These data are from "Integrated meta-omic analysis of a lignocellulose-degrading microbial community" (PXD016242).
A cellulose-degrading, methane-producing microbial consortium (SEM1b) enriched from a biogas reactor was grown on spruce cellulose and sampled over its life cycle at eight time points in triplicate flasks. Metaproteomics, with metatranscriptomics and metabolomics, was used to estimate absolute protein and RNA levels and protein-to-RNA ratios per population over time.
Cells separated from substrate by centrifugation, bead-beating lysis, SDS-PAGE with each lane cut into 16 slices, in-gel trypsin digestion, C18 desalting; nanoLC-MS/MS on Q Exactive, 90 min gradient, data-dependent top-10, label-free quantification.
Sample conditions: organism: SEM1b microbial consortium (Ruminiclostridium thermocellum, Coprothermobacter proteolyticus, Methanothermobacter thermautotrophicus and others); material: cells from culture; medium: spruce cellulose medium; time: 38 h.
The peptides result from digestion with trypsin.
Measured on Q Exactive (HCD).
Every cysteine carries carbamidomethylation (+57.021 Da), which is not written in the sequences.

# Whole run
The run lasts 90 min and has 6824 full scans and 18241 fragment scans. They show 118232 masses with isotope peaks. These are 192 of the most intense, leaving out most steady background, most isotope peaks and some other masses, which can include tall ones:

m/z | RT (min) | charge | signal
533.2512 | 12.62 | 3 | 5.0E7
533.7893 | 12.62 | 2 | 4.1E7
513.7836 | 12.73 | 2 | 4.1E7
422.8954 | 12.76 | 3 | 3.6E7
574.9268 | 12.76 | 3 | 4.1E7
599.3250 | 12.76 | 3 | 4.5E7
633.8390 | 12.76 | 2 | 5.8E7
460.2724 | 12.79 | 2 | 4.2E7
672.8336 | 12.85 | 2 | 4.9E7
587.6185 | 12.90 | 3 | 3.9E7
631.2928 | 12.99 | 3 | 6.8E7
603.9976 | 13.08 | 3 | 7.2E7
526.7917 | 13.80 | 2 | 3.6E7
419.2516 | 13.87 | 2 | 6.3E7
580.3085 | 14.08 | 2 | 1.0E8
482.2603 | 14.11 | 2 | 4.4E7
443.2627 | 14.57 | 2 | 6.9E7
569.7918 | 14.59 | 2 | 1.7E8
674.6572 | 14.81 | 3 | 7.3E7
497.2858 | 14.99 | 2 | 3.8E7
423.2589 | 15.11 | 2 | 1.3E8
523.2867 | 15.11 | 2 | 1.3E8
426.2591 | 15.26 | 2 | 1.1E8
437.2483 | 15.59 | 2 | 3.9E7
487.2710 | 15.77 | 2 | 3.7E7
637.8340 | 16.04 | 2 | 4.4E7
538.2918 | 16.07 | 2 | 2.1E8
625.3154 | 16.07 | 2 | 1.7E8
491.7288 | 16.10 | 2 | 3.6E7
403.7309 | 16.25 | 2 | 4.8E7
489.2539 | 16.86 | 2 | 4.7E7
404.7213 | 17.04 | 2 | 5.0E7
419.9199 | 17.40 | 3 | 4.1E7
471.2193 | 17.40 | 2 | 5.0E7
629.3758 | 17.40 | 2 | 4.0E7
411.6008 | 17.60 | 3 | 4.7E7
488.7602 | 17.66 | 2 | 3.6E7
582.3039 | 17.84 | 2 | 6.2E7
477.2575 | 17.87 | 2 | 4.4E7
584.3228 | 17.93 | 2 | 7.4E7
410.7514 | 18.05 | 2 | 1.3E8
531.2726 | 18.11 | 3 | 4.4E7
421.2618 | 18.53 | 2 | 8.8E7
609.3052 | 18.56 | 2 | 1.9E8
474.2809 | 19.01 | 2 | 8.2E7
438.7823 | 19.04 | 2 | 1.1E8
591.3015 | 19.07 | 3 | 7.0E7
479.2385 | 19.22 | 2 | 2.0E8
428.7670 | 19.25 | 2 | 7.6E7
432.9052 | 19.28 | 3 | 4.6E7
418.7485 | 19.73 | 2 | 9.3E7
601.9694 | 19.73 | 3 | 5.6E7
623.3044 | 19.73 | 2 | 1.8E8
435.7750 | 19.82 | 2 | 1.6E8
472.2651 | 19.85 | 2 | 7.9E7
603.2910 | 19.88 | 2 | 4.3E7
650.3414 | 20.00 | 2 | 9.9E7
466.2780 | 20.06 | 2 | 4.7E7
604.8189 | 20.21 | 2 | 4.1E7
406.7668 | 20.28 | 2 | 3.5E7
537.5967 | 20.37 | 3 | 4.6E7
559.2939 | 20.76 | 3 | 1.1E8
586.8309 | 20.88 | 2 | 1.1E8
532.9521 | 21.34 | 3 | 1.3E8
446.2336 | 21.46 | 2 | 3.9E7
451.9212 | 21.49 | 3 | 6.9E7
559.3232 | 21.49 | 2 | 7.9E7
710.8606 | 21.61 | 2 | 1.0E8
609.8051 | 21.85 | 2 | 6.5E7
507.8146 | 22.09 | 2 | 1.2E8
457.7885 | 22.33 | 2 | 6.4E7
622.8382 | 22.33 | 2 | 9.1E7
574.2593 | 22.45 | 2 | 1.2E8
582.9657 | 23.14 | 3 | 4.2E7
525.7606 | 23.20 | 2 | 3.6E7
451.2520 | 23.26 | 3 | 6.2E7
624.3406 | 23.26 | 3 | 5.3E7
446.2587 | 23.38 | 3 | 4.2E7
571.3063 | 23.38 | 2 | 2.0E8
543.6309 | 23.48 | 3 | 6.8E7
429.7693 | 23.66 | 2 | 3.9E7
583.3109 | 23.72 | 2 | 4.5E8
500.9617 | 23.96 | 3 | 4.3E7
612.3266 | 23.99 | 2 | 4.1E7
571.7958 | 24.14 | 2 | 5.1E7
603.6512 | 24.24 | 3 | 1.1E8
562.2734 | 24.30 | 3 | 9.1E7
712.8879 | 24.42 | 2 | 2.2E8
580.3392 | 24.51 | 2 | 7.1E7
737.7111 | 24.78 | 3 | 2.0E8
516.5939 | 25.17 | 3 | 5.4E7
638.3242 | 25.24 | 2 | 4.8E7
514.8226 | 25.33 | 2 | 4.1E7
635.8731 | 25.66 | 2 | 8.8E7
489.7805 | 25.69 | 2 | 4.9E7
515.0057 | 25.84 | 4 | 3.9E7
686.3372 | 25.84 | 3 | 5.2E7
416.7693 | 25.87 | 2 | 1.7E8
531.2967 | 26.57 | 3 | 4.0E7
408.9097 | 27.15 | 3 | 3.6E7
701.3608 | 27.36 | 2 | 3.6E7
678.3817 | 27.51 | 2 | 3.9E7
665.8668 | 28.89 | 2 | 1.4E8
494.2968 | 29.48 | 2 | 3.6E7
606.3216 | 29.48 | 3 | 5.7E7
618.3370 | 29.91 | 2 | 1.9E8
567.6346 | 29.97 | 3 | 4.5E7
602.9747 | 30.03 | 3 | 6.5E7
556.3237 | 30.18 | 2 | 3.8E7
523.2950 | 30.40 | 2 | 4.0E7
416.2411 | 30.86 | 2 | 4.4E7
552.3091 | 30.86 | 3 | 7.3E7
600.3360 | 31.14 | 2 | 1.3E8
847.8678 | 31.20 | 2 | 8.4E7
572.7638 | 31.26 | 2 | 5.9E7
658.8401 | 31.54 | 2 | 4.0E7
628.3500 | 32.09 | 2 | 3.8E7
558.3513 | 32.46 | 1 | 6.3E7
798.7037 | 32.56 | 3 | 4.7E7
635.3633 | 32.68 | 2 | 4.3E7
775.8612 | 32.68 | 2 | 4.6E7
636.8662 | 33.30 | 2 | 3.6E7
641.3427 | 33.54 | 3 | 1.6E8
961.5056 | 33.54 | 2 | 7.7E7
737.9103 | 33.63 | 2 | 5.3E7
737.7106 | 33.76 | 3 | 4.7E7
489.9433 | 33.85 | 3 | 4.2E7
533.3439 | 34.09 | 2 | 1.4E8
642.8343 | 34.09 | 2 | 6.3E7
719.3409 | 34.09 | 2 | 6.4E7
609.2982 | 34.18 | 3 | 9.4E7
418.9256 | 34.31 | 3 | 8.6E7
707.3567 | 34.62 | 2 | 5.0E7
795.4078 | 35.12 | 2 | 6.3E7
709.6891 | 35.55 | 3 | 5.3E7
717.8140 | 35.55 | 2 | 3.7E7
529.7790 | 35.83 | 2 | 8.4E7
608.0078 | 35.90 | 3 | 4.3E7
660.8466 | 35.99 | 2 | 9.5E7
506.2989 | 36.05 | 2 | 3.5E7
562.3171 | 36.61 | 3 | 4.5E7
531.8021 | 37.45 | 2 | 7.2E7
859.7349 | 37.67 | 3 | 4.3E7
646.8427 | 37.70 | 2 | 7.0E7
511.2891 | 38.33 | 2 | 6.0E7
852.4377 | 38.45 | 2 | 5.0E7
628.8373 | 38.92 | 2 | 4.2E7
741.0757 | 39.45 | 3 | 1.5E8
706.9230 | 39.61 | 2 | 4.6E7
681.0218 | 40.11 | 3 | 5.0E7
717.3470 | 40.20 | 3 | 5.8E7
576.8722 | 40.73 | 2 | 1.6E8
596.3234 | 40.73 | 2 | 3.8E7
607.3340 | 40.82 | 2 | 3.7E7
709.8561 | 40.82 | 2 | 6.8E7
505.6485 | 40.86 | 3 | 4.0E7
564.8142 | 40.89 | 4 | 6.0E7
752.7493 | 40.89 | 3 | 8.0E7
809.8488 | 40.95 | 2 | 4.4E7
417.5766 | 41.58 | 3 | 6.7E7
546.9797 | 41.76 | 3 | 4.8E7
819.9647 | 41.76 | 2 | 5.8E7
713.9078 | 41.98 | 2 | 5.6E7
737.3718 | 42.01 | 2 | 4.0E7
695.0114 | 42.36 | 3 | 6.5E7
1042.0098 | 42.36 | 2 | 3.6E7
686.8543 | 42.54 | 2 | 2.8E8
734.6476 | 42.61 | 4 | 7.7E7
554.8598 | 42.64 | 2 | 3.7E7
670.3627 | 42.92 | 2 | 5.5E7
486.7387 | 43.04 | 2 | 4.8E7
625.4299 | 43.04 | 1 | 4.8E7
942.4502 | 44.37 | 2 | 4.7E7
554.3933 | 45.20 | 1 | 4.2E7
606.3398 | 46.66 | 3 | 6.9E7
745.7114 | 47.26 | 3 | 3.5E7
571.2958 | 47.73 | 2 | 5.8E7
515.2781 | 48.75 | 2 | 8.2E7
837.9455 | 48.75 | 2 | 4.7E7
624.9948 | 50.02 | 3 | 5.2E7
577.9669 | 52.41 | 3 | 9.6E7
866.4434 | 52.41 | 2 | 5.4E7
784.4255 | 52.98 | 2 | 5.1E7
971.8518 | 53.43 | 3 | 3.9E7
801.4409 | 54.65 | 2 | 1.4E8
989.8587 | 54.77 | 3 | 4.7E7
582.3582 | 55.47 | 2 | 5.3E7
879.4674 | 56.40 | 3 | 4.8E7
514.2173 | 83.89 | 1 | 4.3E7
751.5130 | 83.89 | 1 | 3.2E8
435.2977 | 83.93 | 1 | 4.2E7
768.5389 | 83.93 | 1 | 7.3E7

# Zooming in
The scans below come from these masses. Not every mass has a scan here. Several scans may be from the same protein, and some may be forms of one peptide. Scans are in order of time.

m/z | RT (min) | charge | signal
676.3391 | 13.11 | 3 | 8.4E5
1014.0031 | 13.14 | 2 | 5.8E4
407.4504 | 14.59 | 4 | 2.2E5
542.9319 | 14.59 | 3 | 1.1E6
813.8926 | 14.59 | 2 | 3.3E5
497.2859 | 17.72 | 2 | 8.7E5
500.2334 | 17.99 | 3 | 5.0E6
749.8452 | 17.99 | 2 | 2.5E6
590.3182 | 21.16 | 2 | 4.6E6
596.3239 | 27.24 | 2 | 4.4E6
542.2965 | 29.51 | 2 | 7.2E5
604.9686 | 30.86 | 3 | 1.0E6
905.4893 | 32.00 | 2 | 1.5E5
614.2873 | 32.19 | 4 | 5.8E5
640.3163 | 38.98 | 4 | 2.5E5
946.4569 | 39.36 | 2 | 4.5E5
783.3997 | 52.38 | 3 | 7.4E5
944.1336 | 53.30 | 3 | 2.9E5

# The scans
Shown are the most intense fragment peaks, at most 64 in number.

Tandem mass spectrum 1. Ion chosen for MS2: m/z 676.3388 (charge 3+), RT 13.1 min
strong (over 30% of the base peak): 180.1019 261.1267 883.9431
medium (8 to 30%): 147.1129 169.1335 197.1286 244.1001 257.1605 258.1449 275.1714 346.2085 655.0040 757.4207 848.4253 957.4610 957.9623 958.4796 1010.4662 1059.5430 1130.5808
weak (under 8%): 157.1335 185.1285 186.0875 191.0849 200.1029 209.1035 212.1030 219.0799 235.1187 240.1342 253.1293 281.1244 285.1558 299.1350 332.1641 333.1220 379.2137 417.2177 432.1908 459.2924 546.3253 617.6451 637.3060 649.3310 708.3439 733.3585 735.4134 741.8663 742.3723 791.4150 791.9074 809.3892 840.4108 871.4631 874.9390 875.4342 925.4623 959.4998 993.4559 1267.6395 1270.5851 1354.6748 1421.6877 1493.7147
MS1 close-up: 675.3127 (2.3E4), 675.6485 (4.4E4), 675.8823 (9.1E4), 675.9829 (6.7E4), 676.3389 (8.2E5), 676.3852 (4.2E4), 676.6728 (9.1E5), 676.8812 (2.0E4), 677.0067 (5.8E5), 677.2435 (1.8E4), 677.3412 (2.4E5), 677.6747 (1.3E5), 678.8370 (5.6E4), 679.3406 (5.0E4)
Annotation:
147.1129: y1 +K
275.1714: y2 +Q
346.2085: y3 +A
459.2924: y4 +I
546.3253: y5 +S
757.4207: y7 +PN
379.2137: y7²⁺
871.4631: y8 +N
1059.5430: y10 +TS
1130.5808: y11 +A
1267.6395: y12 +H
1354.6748: y13 +S
741.8663: y14²⁺ +Q
848.4253: y16²⁺ +NV
883.9431: y17²⁺ +A
957.4610: y18²⁺ +M(+15.99)
261.1267: b2 +IM(+15.99)
332.1641: b3 +A
1270.5851: b12
257.1605: y2-H2O
258.1449: y2-NH3
733.3585: y14-NH3²⁺
874.9390: y17-H2O²⁺
875.4342: y17-NH3²⁺
925.4623: y18-CH4SO²⁺
197.1286: b2-CH4SO
655.0040: prec-CH4SO³⁺
157.1335: internal IA-CO
185.1285: internal IA
186.0875: internal AN
191.0849: internal M(+15.99)A-CO
200.1029: internal AQ
209.1035: internal HA
212.1030: internal NP
219.0799: internal M(+15.99)A
281.1244: internal SNP-H2O
285.1558: internal ANV
299.1350: internal SNP
333.1220: internal M(+15.99)AN
432.1908: internal M(+15.99)ANV
742.3723: y14²⁺ 13C
957.9623: y18²⁺ 13C
Match: IM(+15.99)ANVQSHATSNPNSIAQK
Confidence: almost certain
Protein: Aminotransferase (Cthe_0755, A3DDG1, Acetivibrio thermocellus)

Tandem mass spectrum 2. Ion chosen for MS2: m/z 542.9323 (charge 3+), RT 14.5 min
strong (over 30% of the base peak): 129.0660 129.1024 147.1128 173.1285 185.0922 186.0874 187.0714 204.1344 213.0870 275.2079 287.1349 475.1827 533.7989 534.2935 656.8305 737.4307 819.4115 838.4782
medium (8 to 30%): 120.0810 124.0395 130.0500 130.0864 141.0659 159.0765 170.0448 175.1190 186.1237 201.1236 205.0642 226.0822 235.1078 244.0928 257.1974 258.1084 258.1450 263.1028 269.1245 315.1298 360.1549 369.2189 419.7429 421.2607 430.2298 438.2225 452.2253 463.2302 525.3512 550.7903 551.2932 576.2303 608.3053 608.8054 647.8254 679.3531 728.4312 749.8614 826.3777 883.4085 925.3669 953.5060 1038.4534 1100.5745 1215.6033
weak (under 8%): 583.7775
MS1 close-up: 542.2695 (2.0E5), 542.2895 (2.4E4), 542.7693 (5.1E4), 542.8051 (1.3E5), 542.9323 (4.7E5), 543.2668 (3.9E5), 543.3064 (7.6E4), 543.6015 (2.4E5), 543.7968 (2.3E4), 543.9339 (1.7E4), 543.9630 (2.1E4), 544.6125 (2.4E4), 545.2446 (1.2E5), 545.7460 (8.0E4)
Annotation:
147.1128: y1 +K
275.2079: y2 +K
525.3512: y4 +HI
737.4307: y6 +PD
369.2189: y6²⁺
838.4782: y7 +T
419.7429: y7²⁺
953.5060: y8 +D
1100.5745: y9 +F
550.7903: y9²⁺
1215.6033: y10 +D
608.3053: y10²⁺
656.8305: y11²⁺ +P
749.8614: y13²⁺ +GE
129.0660: b2 +GA
186.0874: b3 +G
315.1298: b4 +E
129.1024: y1-H2O
130.0864: y1-NH3
257.1974: y2-H2O
647.8254: y11-H2O²⁺
287.1349: a4
258.1084: internal AGE
360.1549: internal PDF
463.2302: internal PDHI
475.1827: internal PDFD
576.2303: internal PDFDT
120.0810: imm. F
608.8054: y10²⁺ 13C
Match: GAGEPDFDTPDHIKK
Confidence: almost certain
Protein: Aminotransferase (Cthe_0755, A3DDG1, Acetivibrio thermocellus)

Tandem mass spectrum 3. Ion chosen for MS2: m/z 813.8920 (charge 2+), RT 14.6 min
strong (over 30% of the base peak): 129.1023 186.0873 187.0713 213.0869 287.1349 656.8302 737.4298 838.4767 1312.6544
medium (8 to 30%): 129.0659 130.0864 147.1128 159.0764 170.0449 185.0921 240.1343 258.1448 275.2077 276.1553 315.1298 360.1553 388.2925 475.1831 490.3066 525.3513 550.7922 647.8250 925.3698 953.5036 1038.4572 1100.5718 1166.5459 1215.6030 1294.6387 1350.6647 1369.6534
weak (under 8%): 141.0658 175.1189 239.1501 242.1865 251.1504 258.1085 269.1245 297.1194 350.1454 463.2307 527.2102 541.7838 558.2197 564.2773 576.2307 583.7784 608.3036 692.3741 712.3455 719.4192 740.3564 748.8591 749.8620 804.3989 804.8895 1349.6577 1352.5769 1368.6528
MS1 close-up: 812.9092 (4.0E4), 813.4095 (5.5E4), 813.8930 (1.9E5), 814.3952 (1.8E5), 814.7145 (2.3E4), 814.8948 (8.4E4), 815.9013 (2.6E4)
Same neutral mass as scan 2, in a different charge state and at about the same time. The peaks in common include that scan's y7, y8, y9, y9²⁺, y10, y10²⁺, y11²⁺ and y13²⁺.
Annotation:
147.1128: y1 +K
275.2077: y2 +K
388.2925: y3 +I
525.3513: y4 +H
737.4298: y6 +PD
838.4767: y7 +T
953.5036: y8 +D
1100.5718: y9 +F
550.7922: y9²⁺
1215.6030: y10 +D
608.3036: y10²⁺
1312.6544: y11 +P
656.8302: y11²⁺
749.8620: y13²⁺ +GE
129.0659: b2 +GA
186.0873: b3 +G
315.1298: b4 +E
527.2102: b6 +PD
1352.5769: b13
129.1023: y1-H2O
130.0864: y1-NH3
719.4192: y6-H2O
541.7838: y9-H2O²⁺
1294.6387: y11-H2O
647.8250: y11-H2O²⁺
712.3455: y12-H2O²⁺
297.1194: b4-H2O
287.1349: a4
804.8895: prec-H2O²⁺
159.0764: internal GE-CO
185.0921: internal PD-CO
187.0713: internal GE
213.0869: internal PD
242.1865: internal IK
251.1504: internal HI
258.1085: internal AGE
350.1454: internal PDH
360.1553: internal PDF
463.2307: internal PDHI
475.1831: internal PDFD
576.2307: internal PDFDT
Match: GAGEPDFDTPDHIKK
Confidence: almost certain
Protein: Aminotransferase (Cthe_0755, A3DDG1, Acetivibrio thermocellus)

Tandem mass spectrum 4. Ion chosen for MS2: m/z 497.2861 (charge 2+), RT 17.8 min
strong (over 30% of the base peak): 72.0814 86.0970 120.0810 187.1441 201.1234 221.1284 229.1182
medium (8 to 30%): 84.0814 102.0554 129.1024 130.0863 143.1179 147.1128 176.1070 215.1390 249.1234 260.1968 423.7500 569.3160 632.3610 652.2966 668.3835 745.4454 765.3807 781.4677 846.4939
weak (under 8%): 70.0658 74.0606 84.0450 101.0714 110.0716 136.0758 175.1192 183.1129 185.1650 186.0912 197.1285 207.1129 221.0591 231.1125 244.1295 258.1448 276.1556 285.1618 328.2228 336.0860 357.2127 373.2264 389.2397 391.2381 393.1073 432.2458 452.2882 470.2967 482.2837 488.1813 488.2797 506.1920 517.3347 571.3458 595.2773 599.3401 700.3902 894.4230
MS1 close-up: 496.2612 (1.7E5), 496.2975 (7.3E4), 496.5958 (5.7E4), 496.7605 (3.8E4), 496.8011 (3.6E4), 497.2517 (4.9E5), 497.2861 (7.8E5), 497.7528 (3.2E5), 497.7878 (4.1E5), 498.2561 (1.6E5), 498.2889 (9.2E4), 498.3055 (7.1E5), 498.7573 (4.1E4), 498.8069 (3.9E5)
Annotation:
147.1128: y1 +K
276.1556: y2 +E
389.2397: y3 +L
517.3347: y4 +K
632.3610: y5 +D
745.4454: y6 +I
373.2264: y6²⁺
846.4939: y7 +T
423.7500: y7²⁺
249.1234: b2 +FT
129.1024: y1-H2O
130.0863: y1-NH3
258.1448: y2-H2O
231.1125: b2-H2O
221.1284: a2
488.2797: prec-H2O²⁺
357.2127: internal IDK
470.2967: internal IDKL
74.0606: imm. T
84.0450: imm. E-H2O
84.0814: imm. K-NH3
86.0970: imm. L/I
102.0554: imm. E
120.0810: imm. F
Match: FTIDKLEK
Confidence: almost certain
Protein: Aminotransferase (Cthe_0755, A3DDG1, Acetivibrio thermocellus)

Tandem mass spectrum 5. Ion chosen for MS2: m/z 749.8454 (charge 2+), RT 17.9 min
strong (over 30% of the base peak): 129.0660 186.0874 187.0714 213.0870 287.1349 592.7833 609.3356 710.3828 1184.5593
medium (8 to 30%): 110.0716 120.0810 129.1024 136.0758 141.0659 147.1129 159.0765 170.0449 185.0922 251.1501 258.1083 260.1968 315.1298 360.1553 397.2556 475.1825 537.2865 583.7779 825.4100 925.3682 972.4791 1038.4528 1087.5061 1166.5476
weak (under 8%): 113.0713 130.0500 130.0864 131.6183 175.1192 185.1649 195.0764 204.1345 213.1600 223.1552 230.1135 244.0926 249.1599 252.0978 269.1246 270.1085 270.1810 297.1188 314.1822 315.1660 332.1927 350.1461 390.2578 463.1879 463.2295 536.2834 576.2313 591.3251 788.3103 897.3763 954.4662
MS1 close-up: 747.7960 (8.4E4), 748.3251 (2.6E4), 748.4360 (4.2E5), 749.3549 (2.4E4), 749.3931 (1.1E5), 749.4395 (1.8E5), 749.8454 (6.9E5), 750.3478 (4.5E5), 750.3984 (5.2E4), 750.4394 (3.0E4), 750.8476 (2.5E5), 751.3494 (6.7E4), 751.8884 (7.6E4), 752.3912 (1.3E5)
Compared with scan 3, this peptide measures about 128.09 Da lighter. Shared peaks include that scan's b2, b3, b4 and y1. Moved by the same mass: scan 3's y3 to 260.1968 (y2 here), y4 to 397.2556 (y3 here), y6 to 609.3356 (y5 here), y7 to 710.3828 (y6 here), y8 to 825.4100 (y7 here).
Annotation:
147.1129: y1 +K
260.1968: y2 +I
397.2556: y3 +H
609.3356: y5 +PD
710.3828: y6 +T
825.4100: y7 +D
972.4791: y8 +F
1087.5061: y9 +D
1184.5593: y10 +P
592.7833: y10²⁺
129.0660: b2 +GA
186.0874: b3 +G
315.1298: b4 +E
129.1024: y1-H2O
130.0864: y1-NH3
591.3251: y5-H2O
954.4662: y8-H2O
1166.5476: y10-H2O
583.7779: y10-H2O²⁺
297.1188: b4-H2O
287.1349: a4
159.0765: internal GE-CO
185.0922: internal PD-CO
187.0714: internal GE
213.0870: internal PD
223.1552: internal HI-CO
251.1501: internal HI
258.1083: internal AGE
350.1461: internal PDH
360.1553: internal PDF
463.2295: internal PDHI
475.1825: internal PDFD
576.2313: internal PDFDT
110.0716: imm. H
120.0810: imm. F
Match: GAGEPDFDTPDHIK
Confidence: almost certain
Protein: Aminotransferase (Cthe_0755, A3DDG1, Acetivibrio thermocellus)

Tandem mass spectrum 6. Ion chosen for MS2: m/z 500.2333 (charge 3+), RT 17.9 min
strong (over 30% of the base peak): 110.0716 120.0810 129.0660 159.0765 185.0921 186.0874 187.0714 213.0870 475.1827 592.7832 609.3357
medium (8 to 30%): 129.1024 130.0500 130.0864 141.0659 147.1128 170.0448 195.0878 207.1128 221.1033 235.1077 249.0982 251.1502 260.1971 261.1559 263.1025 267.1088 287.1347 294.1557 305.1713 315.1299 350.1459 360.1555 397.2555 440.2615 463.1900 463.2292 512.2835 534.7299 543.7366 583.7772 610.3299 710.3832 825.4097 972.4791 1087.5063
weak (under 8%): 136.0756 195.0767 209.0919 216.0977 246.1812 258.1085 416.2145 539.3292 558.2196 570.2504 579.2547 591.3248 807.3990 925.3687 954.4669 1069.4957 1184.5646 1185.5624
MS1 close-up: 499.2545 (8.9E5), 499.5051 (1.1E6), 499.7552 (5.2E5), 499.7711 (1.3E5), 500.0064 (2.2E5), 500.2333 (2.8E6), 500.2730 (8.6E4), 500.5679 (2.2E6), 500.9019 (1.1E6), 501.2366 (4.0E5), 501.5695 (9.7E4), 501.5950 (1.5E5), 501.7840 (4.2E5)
The same neutral mass as scan 5, in a different charge state and at about the same time. Recurring here: scan 5's y3, y5, y6, y7, y8, y9, y10 and y10²⁺.
Annotation:
147.1128: y1 +K
260.1971: y2 +I
397.2555: y3 +H
512.2835: y4 +D
609.3357: y5 +P
305.1713: y5²⁺
710.3832: y6 +T
825.4097: y7 +D
972.4791: y8 +F
1087.5063: y9 +D
1184.5646: y10 +P
592.7832: y10²⁺
129.0660: b2 +GA
186.0874: b3 +G
315.1299: b4 +E
129.1024: y1-H2O
130.0864: y1-NH3
591.3248: y5-H2O
807.3990: y7-H2O
954.4669: y8-H2O
1069.4957: y9-H2O
583.7772: y10-H2O²⁺
287.1347: a4
159.0765: internal GE-CO
185.0921: internal PD-CO
187.0714: internal GE
213.0870: internal PD
235.1077: internal DF-CO
251.1502: internal HI
258.1085: internal AGE
263.1025: internal DF
350.1459: internal PDH
360.1555: internal PDF
463.2292: internal PDHI
475.1827: internal PDFD
110.0716: imm. H
120.0810: imm. F
1185.5624: y10 13C
Match: GAGEPDFDTPDHIK
Confidence: almost certain
Protein: Aminotransferase (Cthe_0755, A3DDG1, Acetivibrio thermocellus)

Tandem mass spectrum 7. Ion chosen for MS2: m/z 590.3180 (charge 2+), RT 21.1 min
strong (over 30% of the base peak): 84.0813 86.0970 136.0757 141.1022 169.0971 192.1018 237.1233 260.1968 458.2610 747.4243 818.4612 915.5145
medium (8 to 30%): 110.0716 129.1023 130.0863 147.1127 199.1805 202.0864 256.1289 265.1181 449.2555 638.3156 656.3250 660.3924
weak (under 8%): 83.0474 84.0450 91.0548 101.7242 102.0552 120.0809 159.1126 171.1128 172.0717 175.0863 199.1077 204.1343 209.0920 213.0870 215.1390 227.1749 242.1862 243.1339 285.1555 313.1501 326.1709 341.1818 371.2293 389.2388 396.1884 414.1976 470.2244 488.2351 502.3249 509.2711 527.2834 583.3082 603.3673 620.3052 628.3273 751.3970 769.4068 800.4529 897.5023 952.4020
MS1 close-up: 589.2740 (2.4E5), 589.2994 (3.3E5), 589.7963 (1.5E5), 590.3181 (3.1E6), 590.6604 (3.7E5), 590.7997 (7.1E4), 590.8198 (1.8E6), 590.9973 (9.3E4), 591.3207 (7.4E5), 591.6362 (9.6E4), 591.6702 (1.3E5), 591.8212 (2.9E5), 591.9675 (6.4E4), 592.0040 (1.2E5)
Annotation:
147.1127: y1 +K
260.1968: y2 +L
389.2388: y3 +E
502.3249: y4 +L
603.3673: y5 +T
660.3924: y6 +G
747.4243: y7 +S
818.4612: y8 +A
915.5145: y9 +P
458.2610: y9²⁺
265.1181: b2 +YT
129.1023: y1-H2O
130.0863: y1-NH3
242.1862: y2-H2O
371.2293: y3-H2O
800.4529: y8-H2O
897.5023: y9-H2O
449.2555: y9-H2O²⁺
237.1233: a2
141.1022: internal PA-CO
169.0971: internal PA
171.1128: internal TP-CO
199.1077: internal TP
215.1390: internal TL
243.1339: internal LE
256.1289: internal PAS
313.1501: internal PASG
414.1976: internal PASGT
527.2834: internal PASGTL
84.0450: imm. E-H2O
84.0813: imm. K-NH3
86.0970: imm. L/I
102.0552: imm. E
136.0757: imm. Y
Match: YTPASGTLELK
Confidence: almost certain
Protein: Aminotransferase (Cthe_0755, A3DDG1, Acetivibrio thermocellus)

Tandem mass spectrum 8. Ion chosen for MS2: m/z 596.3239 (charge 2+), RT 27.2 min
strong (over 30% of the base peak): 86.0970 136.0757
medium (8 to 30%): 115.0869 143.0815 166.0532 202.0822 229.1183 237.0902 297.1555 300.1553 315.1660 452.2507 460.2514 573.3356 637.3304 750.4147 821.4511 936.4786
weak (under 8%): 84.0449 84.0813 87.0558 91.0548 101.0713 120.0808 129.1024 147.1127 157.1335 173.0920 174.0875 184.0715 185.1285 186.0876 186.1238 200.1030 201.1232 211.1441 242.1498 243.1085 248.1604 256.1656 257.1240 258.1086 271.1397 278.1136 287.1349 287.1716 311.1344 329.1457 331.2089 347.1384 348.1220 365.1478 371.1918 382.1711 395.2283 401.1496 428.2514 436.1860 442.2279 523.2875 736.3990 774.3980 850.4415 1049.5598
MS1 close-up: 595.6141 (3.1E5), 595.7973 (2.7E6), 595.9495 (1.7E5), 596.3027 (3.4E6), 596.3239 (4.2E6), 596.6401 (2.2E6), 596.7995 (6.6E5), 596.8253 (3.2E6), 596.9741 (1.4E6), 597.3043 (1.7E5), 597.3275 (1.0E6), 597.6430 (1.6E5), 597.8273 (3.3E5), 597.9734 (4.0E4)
Annotation:
147.1127: y1 +K
248.1604: y2 +T
395.2283: y3 +F
452.2507: y4 +G
523.2875: y5 +A
637.3304: y6 +N
750.4147: y7 +I
821.4511: y8 +A
936.4786: y9 +D
1049.5598: y10 +I
143.0815: b2 +AA
256.1656: b3 +I
371.1918: b4 +D
442.2279: b5 +A
129.1024: y1-H2O
115.0869: a2
157.1335: internal AI-CO
185.1285: internal AI
186.0876: internal NA
201.1232: internal ID-CO
229.1183: internal ID
243.1085: internal NAG
300.1553: internal AID
84.0813: imm. K-NH3
86.0970: imm. L/I
87.0558: imm. N
120.0808: imm. F
Match: AAIDAINAGFTK
Confidence: almost certain
Protein: Aminotransferase (Cthe_0755, A3DDG1, Acetivibrio thermocellus)

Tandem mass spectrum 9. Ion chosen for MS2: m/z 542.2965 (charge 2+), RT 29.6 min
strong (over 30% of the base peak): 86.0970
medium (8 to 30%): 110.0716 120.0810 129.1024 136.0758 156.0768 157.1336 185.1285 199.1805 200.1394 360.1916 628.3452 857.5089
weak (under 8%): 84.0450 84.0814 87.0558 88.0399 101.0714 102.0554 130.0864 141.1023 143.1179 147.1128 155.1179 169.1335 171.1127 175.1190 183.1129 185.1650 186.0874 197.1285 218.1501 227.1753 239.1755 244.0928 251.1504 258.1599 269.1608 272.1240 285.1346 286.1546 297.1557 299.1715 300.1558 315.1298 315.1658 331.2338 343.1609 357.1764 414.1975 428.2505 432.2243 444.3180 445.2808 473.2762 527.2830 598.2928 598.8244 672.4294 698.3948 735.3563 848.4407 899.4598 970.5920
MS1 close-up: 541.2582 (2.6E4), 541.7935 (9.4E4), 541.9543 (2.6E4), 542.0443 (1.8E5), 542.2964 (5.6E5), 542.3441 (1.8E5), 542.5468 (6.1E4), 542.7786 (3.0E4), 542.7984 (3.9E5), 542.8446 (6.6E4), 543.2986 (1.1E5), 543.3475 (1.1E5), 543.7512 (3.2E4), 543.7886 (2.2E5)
Annotation:
156.0768: y1 +H
269.1608: y2 +I
432.2243: y3 +Y
628.3452: y5 +PV
899.4598: y8 +DGV
185.1285: b2 +LA
300.1558: b3 +D
357.1764: b4 +G
251.1504: y2-H2O
157.1336: a2
169.1335: internal VP-CO
197.1285: internal VP
244.0928: internal ADG
272.1240: internal DGV
343.1609: internal ADGV
360.1916: internal PVY
473.2762: internal PVYI
86.0970: imm. L/I
88.0399: imm. D
110.0716: imm. H
136.0758: imm. Y
Match: LADGVPVYIH
Confidence: almost certain
Protein: Aminotransferase (Cthe_0755, A3DDG1, Acetivibrio thermocellus)

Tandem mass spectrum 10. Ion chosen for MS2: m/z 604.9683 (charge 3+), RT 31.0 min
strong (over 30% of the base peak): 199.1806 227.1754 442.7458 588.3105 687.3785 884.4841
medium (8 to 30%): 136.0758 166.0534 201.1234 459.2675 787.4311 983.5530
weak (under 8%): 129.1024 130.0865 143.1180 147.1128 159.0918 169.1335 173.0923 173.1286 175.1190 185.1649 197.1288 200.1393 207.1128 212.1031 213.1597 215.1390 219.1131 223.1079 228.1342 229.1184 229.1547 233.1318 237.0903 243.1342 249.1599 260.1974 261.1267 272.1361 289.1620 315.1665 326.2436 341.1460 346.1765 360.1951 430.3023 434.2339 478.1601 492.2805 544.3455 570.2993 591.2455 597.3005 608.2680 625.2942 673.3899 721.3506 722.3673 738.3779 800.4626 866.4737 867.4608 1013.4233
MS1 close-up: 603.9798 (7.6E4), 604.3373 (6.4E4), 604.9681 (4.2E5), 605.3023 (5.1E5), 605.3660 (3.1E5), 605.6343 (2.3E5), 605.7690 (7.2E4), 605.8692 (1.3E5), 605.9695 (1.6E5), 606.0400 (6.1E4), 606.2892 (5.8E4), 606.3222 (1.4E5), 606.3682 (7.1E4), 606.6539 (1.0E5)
Annotation:
175.1190: y1 +R
289.1620: y2 +N
459.2675: y4 +GL
588.3105: y5 +E
687.3785: y6 +V
800.4626: y7 +I
201.1234: b2 +LS
1013.4233: b9
272.1361: y2-NH3
570.2993: y5-H2O
346.1765: b3-H2O
173.1286: a2
478.1601: internal SM(+15.99)EN
136.0758: imm. Y
Match: LSYATSM(+15.99)ENIVEGLNR
Confidence: highly likely
Protein: Aminotransferase (Cthe_0755, A3DDG1, Acetivibrio thermocellus)

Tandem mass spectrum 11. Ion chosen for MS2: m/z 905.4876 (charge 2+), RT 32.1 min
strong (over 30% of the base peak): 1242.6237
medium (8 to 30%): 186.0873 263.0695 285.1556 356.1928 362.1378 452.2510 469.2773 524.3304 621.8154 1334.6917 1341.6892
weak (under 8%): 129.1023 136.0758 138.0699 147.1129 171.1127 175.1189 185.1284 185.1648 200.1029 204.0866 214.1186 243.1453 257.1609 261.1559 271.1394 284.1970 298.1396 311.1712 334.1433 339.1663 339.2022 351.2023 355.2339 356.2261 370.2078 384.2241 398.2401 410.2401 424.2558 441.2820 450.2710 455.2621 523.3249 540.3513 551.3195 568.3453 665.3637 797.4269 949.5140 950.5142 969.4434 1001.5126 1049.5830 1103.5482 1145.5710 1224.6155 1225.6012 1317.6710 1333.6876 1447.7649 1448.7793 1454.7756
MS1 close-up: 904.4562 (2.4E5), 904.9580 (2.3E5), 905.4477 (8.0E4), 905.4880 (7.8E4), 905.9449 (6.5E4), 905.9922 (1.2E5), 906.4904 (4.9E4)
Annotation:
175.1189: y1 +R
524.3304: y4 +IHV
797.4269: y7 +GTD
1001.5126: y9 +GF
1145.5710: y11 +GS
1242.6237: y12 +P
621.8154: y12²⁺
1341.6892: y13 +V
1454.7756: y14 +L
186.0873: b2 +AN
285.1556: b3 +V
356.1928: b4 +A
469.2773: b5 +L
568.3453: b6 +V
1224.6155: y12-H2O
1225.6012: y12-NH3
339.1663: b4-NH3
452.2510: b5-NH3
551.3195: b6-NH3
257.1609: a3
441.2820: a5
540.3513: a6
171.1127: internal VA
185.1284: internal AL
214.1186: internal NV
284.1970: internal VAL
398.2401: internal NVAL
Match: ANVALVPGSGFGTDIHVR
Confidence: almost certain
Protein: Aminotransferase (Cthe_0755, A3DDG1, Acetivibrio thermocellus)

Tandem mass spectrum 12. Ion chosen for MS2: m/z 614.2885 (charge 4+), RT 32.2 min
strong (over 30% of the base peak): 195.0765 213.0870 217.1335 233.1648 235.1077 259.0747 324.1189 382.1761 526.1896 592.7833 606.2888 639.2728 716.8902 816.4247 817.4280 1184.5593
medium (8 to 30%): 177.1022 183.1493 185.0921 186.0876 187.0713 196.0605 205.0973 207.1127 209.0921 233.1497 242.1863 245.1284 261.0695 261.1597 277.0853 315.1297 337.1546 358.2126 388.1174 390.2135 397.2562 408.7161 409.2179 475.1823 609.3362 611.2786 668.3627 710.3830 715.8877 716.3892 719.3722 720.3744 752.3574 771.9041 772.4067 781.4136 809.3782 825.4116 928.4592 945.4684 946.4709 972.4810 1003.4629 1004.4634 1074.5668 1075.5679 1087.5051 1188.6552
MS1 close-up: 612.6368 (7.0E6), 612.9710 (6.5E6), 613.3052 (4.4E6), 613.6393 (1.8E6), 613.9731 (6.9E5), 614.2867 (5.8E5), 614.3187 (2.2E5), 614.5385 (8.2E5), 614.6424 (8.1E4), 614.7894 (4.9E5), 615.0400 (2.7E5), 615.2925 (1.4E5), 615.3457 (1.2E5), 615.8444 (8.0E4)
Annotation:
397.2562: y3 +HIK
609.3362: y5 +PD
710.3830: y6 +T
825.4116: y7 +D
972.4810: y8 +F
1087.5051: y9 +D
1184.5593: y10 +P
592.7833: y10²⁺
242.1863: y2-H2O
Match: SEGIDIIGFGAGEPDFDTPDHIK with an aluminium ion in place of three protons (+23.958 Da) (unlocalised)
Confidence: about even
Protein: Aminotransferase (Cthe_0755, A3DDG1, Acetivibrio thermocellus), if the peptide is right

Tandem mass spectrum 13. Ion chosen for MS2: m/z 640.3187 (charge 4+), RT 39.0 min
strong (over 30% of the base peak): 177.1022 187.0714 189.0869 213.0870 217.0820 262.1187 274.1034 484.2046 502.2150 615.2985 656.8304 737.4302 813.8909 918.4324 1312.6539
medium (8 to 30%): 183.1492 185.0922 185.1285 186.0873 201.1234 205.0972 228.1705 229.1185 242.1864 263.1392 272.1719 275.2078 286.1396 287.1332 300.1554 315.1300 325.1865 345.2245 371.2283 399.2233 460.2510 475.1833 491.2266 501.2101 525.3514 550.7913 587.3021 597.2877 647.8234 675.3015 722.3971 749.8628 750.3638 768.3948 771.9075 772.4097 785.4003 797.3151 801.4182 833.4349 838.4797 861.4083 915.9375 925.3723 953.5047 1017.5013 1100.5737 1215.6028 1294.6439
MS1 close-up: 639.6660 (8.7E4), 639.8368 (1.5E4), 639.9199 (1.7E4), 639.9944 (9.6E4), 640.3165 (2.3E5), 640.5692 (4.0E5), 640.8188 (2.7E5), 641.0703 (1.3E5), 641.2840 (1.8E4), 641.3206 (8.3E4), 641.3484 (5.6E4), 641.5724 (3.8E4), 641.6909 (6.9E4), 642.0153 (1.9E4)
Against scan 2, this peptide measures about 931.47 Da heavier. The peaks in common include that scan's y6, y7, y8, y9, y9²⁺, y10, y11²⁺ and y13²⁺.
Annotation:
275.2078: y2 +KK
525.3514: y4 +HI
737.4302: y6 +PD
838.4797: y7 +T
953.5047: y8 +D
1100.5737: y9 +F
550.7913: y9²⁺
1215.6028: y10 +D
1312.6539: y11 +P
656.8304: y11²⁺
749.8628: y13²⁺ +GE
813.8909: y15²⁺ +GA
915.9375: y17²⁺ +GF
217.0820: b2 +SE
274.1034: b3 +G
502.2150: b5 +ID
615.2985: b6 +I
785.4003: b8 +IG
1294.6439: y11-H2O
647.8234: y11-H2O²⁺
484.2046: b5-H2O
597.2877: b6-H2O
189.0869: a2
587.3021: a6
177.1022: internal GF-CO
185.0922: internal PD-CO
186.0873: internal GAG
187.0714: internal EG
201.1234: internal ID-CO
205.0972: internal GF
213.0870: internal PD
229.1185: internal ID
242.1864: internal IK
262.1187: internal GFG
286.1396: internal GID
300.1554: internal EGI
315.1300: internal GAGE
399.2233: internal GIDI
475.1833: internal PDFD
750.3638: y13²⁺ 13C
Match: SEGIDIIGFGAGEPDFDTPDHIKK
Confidence: almost certain
Protein: Aminotransferase (Cthe_0755, A3DDG1, Acetivibrio thermocellus)

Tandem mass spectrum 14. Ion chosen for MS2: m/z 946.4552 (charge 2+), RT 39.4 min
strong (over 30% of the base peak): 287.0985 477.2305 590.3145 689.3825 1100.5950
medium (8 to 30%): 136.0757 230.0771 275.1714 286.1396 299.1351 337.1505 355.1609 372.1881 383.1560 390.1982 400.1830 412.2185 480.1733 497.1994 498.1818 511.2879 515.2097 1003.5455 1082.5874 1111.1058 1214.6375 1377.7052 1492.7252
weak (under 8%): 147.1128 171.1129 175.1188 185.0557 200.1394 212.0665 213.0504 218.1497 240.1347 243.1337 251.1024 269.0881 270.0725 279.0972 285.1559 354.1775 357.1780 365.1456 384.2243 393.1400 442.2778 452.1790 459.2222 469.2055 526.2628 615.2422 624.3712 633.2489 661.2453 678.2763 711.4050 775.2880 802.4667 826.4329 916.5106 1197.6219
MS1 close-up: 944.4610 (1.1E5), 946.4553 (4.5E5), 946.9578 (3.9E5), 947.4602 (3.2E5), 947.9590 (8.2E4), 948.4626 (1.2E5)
Annotation:
147.1128: y1 +K
218.1497: y2 +A
275.1714: y3 +G
390.1982: y4 +N(+0.98)
477.2305: y5 +S
590.3145: y6 +I
689.3825: y7 +V
802.4667: y8 +I
916.5106: y9 +N
1003.5455: y10 +S
1100.5950: y11 +P
1214.6375: y12 +N
1377.7052: y13 +Y
1492.7252: y14 +D
230.0771: b2 +DN
287.0985: b3 +G
400.1830: b4 +L
515.2097: b5 +D
678.2763: b6 +Y
200.1394: y2-H2O
372.1881: y4-H2O
459.2222: y5-H2O
1082.5874: y11-H2O
1197.6219: y12-NH3
212.0665: b2-H2O
213.0504: b2-NH3
269.0881: b3-H2O
270.0725: b3-NH3
383.1560: b4-NH3
497.1994: b5-H2O
498.1818: b5-NH3
661.2453: b6-NH3
775.2880: b7-NH3
171.1129: internal GL
251.1024: internal DY-CO
279.0972: internal DY
285.1559: internal NGL
286.1396: internal GLD
299.1351: internal NPS
393.1400: internal DYN
412.2185: internal PSNI
511.2879: internal PSNIV
624.3712: internal PSNIVI
136.0757: imm. Y
Match: DNGLDYNPSNIVISN(+0.98)GAK
Confidence: almost certain
Protein: Aminotransferase (Cthe_0755, A3DDG1, Acetivibrio thermocellus)

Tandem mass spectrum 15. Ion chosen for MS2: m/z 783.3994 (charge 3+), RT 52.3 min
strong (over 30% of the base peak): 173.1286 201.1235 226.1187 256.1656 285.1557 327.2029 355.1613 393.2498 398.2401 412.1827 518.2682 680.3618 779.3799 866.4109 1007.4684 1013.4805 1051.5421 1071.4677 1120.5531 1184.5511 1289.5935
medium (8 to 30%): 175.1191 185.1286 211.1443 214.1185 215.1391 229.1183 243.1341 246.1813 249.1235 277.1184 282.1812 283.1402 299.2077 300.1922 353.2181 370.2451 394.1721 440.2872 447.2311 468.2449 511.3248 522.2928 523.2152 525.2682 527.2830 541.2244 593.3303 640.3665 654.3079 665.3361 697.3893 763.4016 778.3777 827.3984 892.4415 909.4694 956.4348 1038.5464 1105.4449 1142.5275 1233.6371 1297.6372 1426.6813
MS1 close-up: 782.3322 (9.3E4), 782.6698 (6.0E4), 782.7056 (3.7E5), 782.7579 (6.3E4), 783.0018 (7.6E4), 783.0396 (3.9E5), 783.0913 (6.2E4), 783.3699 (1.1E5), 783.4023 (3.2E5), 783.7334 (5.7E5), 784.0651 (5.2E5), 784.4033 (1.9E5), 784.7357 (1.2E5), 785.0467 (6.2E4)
Annotation:
246.1813: y2 +VK
393.2498: y3 +F
522.2928: y4 +E
593.3303: y5 +A
680.3618: y6 +S
827.3984: y7 +M(+15.99)
956.4348: y8 +E
1071.4677: y9 +D
1184.5511: y10 +I
1297.6372: y11 +I
1426.6813: y12 +E
256.1656: b3 +AAL
327.2029: b4 +A
398.2401: b5 +A
511.3248: b6 +L
640.3665: b7 +E
697.3893: b8 +G
1051.5421: b11 +PQE
763.4016: y7-CH4SO
892.4415: y8-CH4SO
1007.4684: y9-CH4SO
1120.5531: y10-CH4SO
1233.6371: y11-CH4SO
299.2077: a4
370.2451: a5
283.1402: internal GPQ
355.1613: internal PQE
412.1827: internal EGPQ
468.2449: internal PQEI
Match: AALAALEGPQEIIDEM(+15.99)SAEFVK
Confidence: almost certain
Protein: Aminotransferase (Cthe_0755, A3DDG1, Acetivibrio thermocellus)
Likely also present: TVVWNGPM(+15.99)GVFEFSNFANGTR [z=3] - y1 175.1191, b2 201.1235, b3 300.1922, y4 447.2311, y5 518.2682, y6 665.3361, y7 779.3799, y8 866.4109, y9 1013.4805, y10 1142.5275, y11 1289.5935

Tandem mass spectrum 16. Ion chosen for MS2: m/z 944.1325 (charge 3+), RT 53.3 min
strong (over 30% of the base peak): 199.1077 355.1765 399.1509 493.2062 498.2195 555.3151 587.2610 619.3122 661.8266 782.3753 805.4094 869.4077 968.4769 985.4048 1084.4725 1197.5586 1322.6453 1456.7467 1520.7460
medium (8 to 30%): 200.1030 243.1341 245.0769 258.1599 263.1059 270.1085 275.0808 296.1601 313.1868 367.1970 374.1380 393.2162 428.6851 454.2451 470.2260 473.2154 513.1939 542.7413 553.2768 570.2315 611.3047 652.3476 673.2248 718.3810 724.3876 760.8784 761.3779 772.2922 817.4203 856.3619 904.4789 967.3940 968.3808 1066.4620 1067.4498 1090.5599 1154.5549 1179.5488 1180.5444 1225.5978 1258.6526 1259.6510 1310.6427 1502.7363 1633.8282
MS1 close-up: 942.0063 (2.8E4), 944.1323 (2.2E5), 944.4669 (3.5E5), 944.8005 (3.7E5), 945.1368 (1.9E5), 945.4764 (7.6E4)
Annotation:
393.2162: y3 +M(+15.99)VK
619.3122: y5 +PE
782.3753: y6 +Y
869.4077: y7 +S
968.4769: y8 +V
1154.5549: y9 +W
1225.5978: y10 +A
1322.6453: y11 +P
661.8266: y11²⁺
1520.7460: y13 +PT
760.8784: y13²⁺
1633.8282: y14 +I
817.4203: y14²⁺
200.1030: b2 +QA
313.1868: b3 +I
473.2154: b4 +C
587.2610: b5 +N
856.3619: b8 +PGD
985.4048: b9 +E
1084.4725: b10 +V
1197.5586: b11 +I
1310.6427: b12 +I
555.3151: y5-CH4SO
718.3810: y6-CH4SO
805.4094: y7-CH4SO
904.4789: y8-CH4SO
1090.5599: y9-CH4SO
1258.6526: y11-CH4SO
1456.7467: y13-CH4SO
1502.7363: y13-H2O
296.1601: b3-NH3
570.2315: b5-NH3
967.3940: b9-H2O
968.3808: b9-NH3
1066.4620: b10-H2O
1067.4498: b10-NH3
1179.5488: b11-H2O
199.1077: internal PT
245.0769: internal DE
270.1085: internal PGD
275.0808: internal CN
355.1765: internal PAW
367.1970: internal PTPA
374.1380: internal PEM(+15.99)
399.1509: internal PGDE
454.2451: internal PAWV
498.2195: internal PGDEV
553.2768: internal PTPAW
611.3047: internal PGDEVI
652.3476: internal PTPAWV
761.3779: y13²⁺ 13C
1180.5444: b11-H2O 13C
1259.6510: y11-CH4SO 13C
Match: QAICNPGDEVIIPTPAWVSYPEM(+15.99)VK
Confidence: almost certain
Protein: Aminotransferase (Cthe_0755, A3DDG1, Acetivibrio thermocellus)

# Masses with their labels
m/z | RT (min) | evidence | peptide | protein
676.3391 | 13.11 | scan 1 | IM(+15.99)ANVQSHATSNPNSIAQK | Aminotransferase (A3DDG1)
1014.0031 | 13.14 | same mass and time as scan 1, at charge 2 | IM(+15.99)ANVQSHATSNPNSIAQK | Aminotransferase (A3DDG1)
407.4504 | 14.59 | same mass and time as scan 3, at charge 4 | GAGEPDFDTPDHIKK | Aminotransferase (A3DDG1)
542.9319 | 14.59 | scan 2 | GAGEPDFDTPDHIKK | Aminotransferase (A3DDG1)
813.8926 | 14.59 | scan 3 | GAGEPDFDTPDHIKK | Aminotransferase (A3DDG1)
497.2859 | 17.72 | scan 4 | FTIDKLEK | Aminotransferase (A3DDG1)
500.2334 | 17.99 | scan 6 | GAGEPDFDTPDHIK | Aminotransferase (A3DDG1)
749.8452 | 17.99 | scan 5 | GAGEPDFDTPDHIK | Aminotransferase (A3DDG1)
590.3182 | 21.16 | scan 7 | YTPASGTLELK | Aminotransferase (A3DDG1)
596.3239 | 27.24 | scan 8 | AAIDAINAGFTK | Aminotransferase (A3DDG1)
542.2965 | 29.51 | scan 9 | LADGVPVYIH | Aminotransferase (A3DDG1)
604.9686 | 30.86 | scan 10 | LSYATSM(+15.99)ENIVEGLNR | Aminotransferase (A3DDG1)
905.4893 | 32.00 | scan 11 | ANVALVPGSGFGTDIHVR | Aminotransferase (A3DDG1)
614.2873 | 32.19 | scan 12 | SEGIDIIGFGAGEPDFDTPDHIK and an aluminium ion in place of three protons (+23.958 Da), position not fixed by the fragments (only a guess) | Aminotransferase (A3DDG1), if the peptide is right
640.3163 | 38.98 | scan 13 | SEGIDIIGFGAGEPDFDTPDHIKK | Aminotransferase (A3DDG1)
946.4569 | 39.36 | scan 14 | DNGLDYNPSNIVISN(+0.98)GAK | Aminotransferase (A3DDG1)
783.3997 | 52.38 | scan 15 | AALAALEGPQEIIDEM(+15.99)SAEFVK | Aminotransferase (A3DDG1)
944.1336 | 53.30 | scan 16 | QAICNPGDEVIIPTPAWVSYPEM(+15.99)VK | Aminotransferase (A3DDG1)

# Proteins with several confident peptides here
- Scans 1, 2, 3, 4, 5, 6, 7, 8, 9, 10, 11, 13, 14, 15 and 16: 13 peptides of Aminotransferase (Cthe_0755, A3DDG1, Acetivibrio thermocellus). These scans cover residues 27-73, 83-100, 108-142, 151-158, 258-298 and 355-388 of its 395 residues. Scan 12 may belong here too.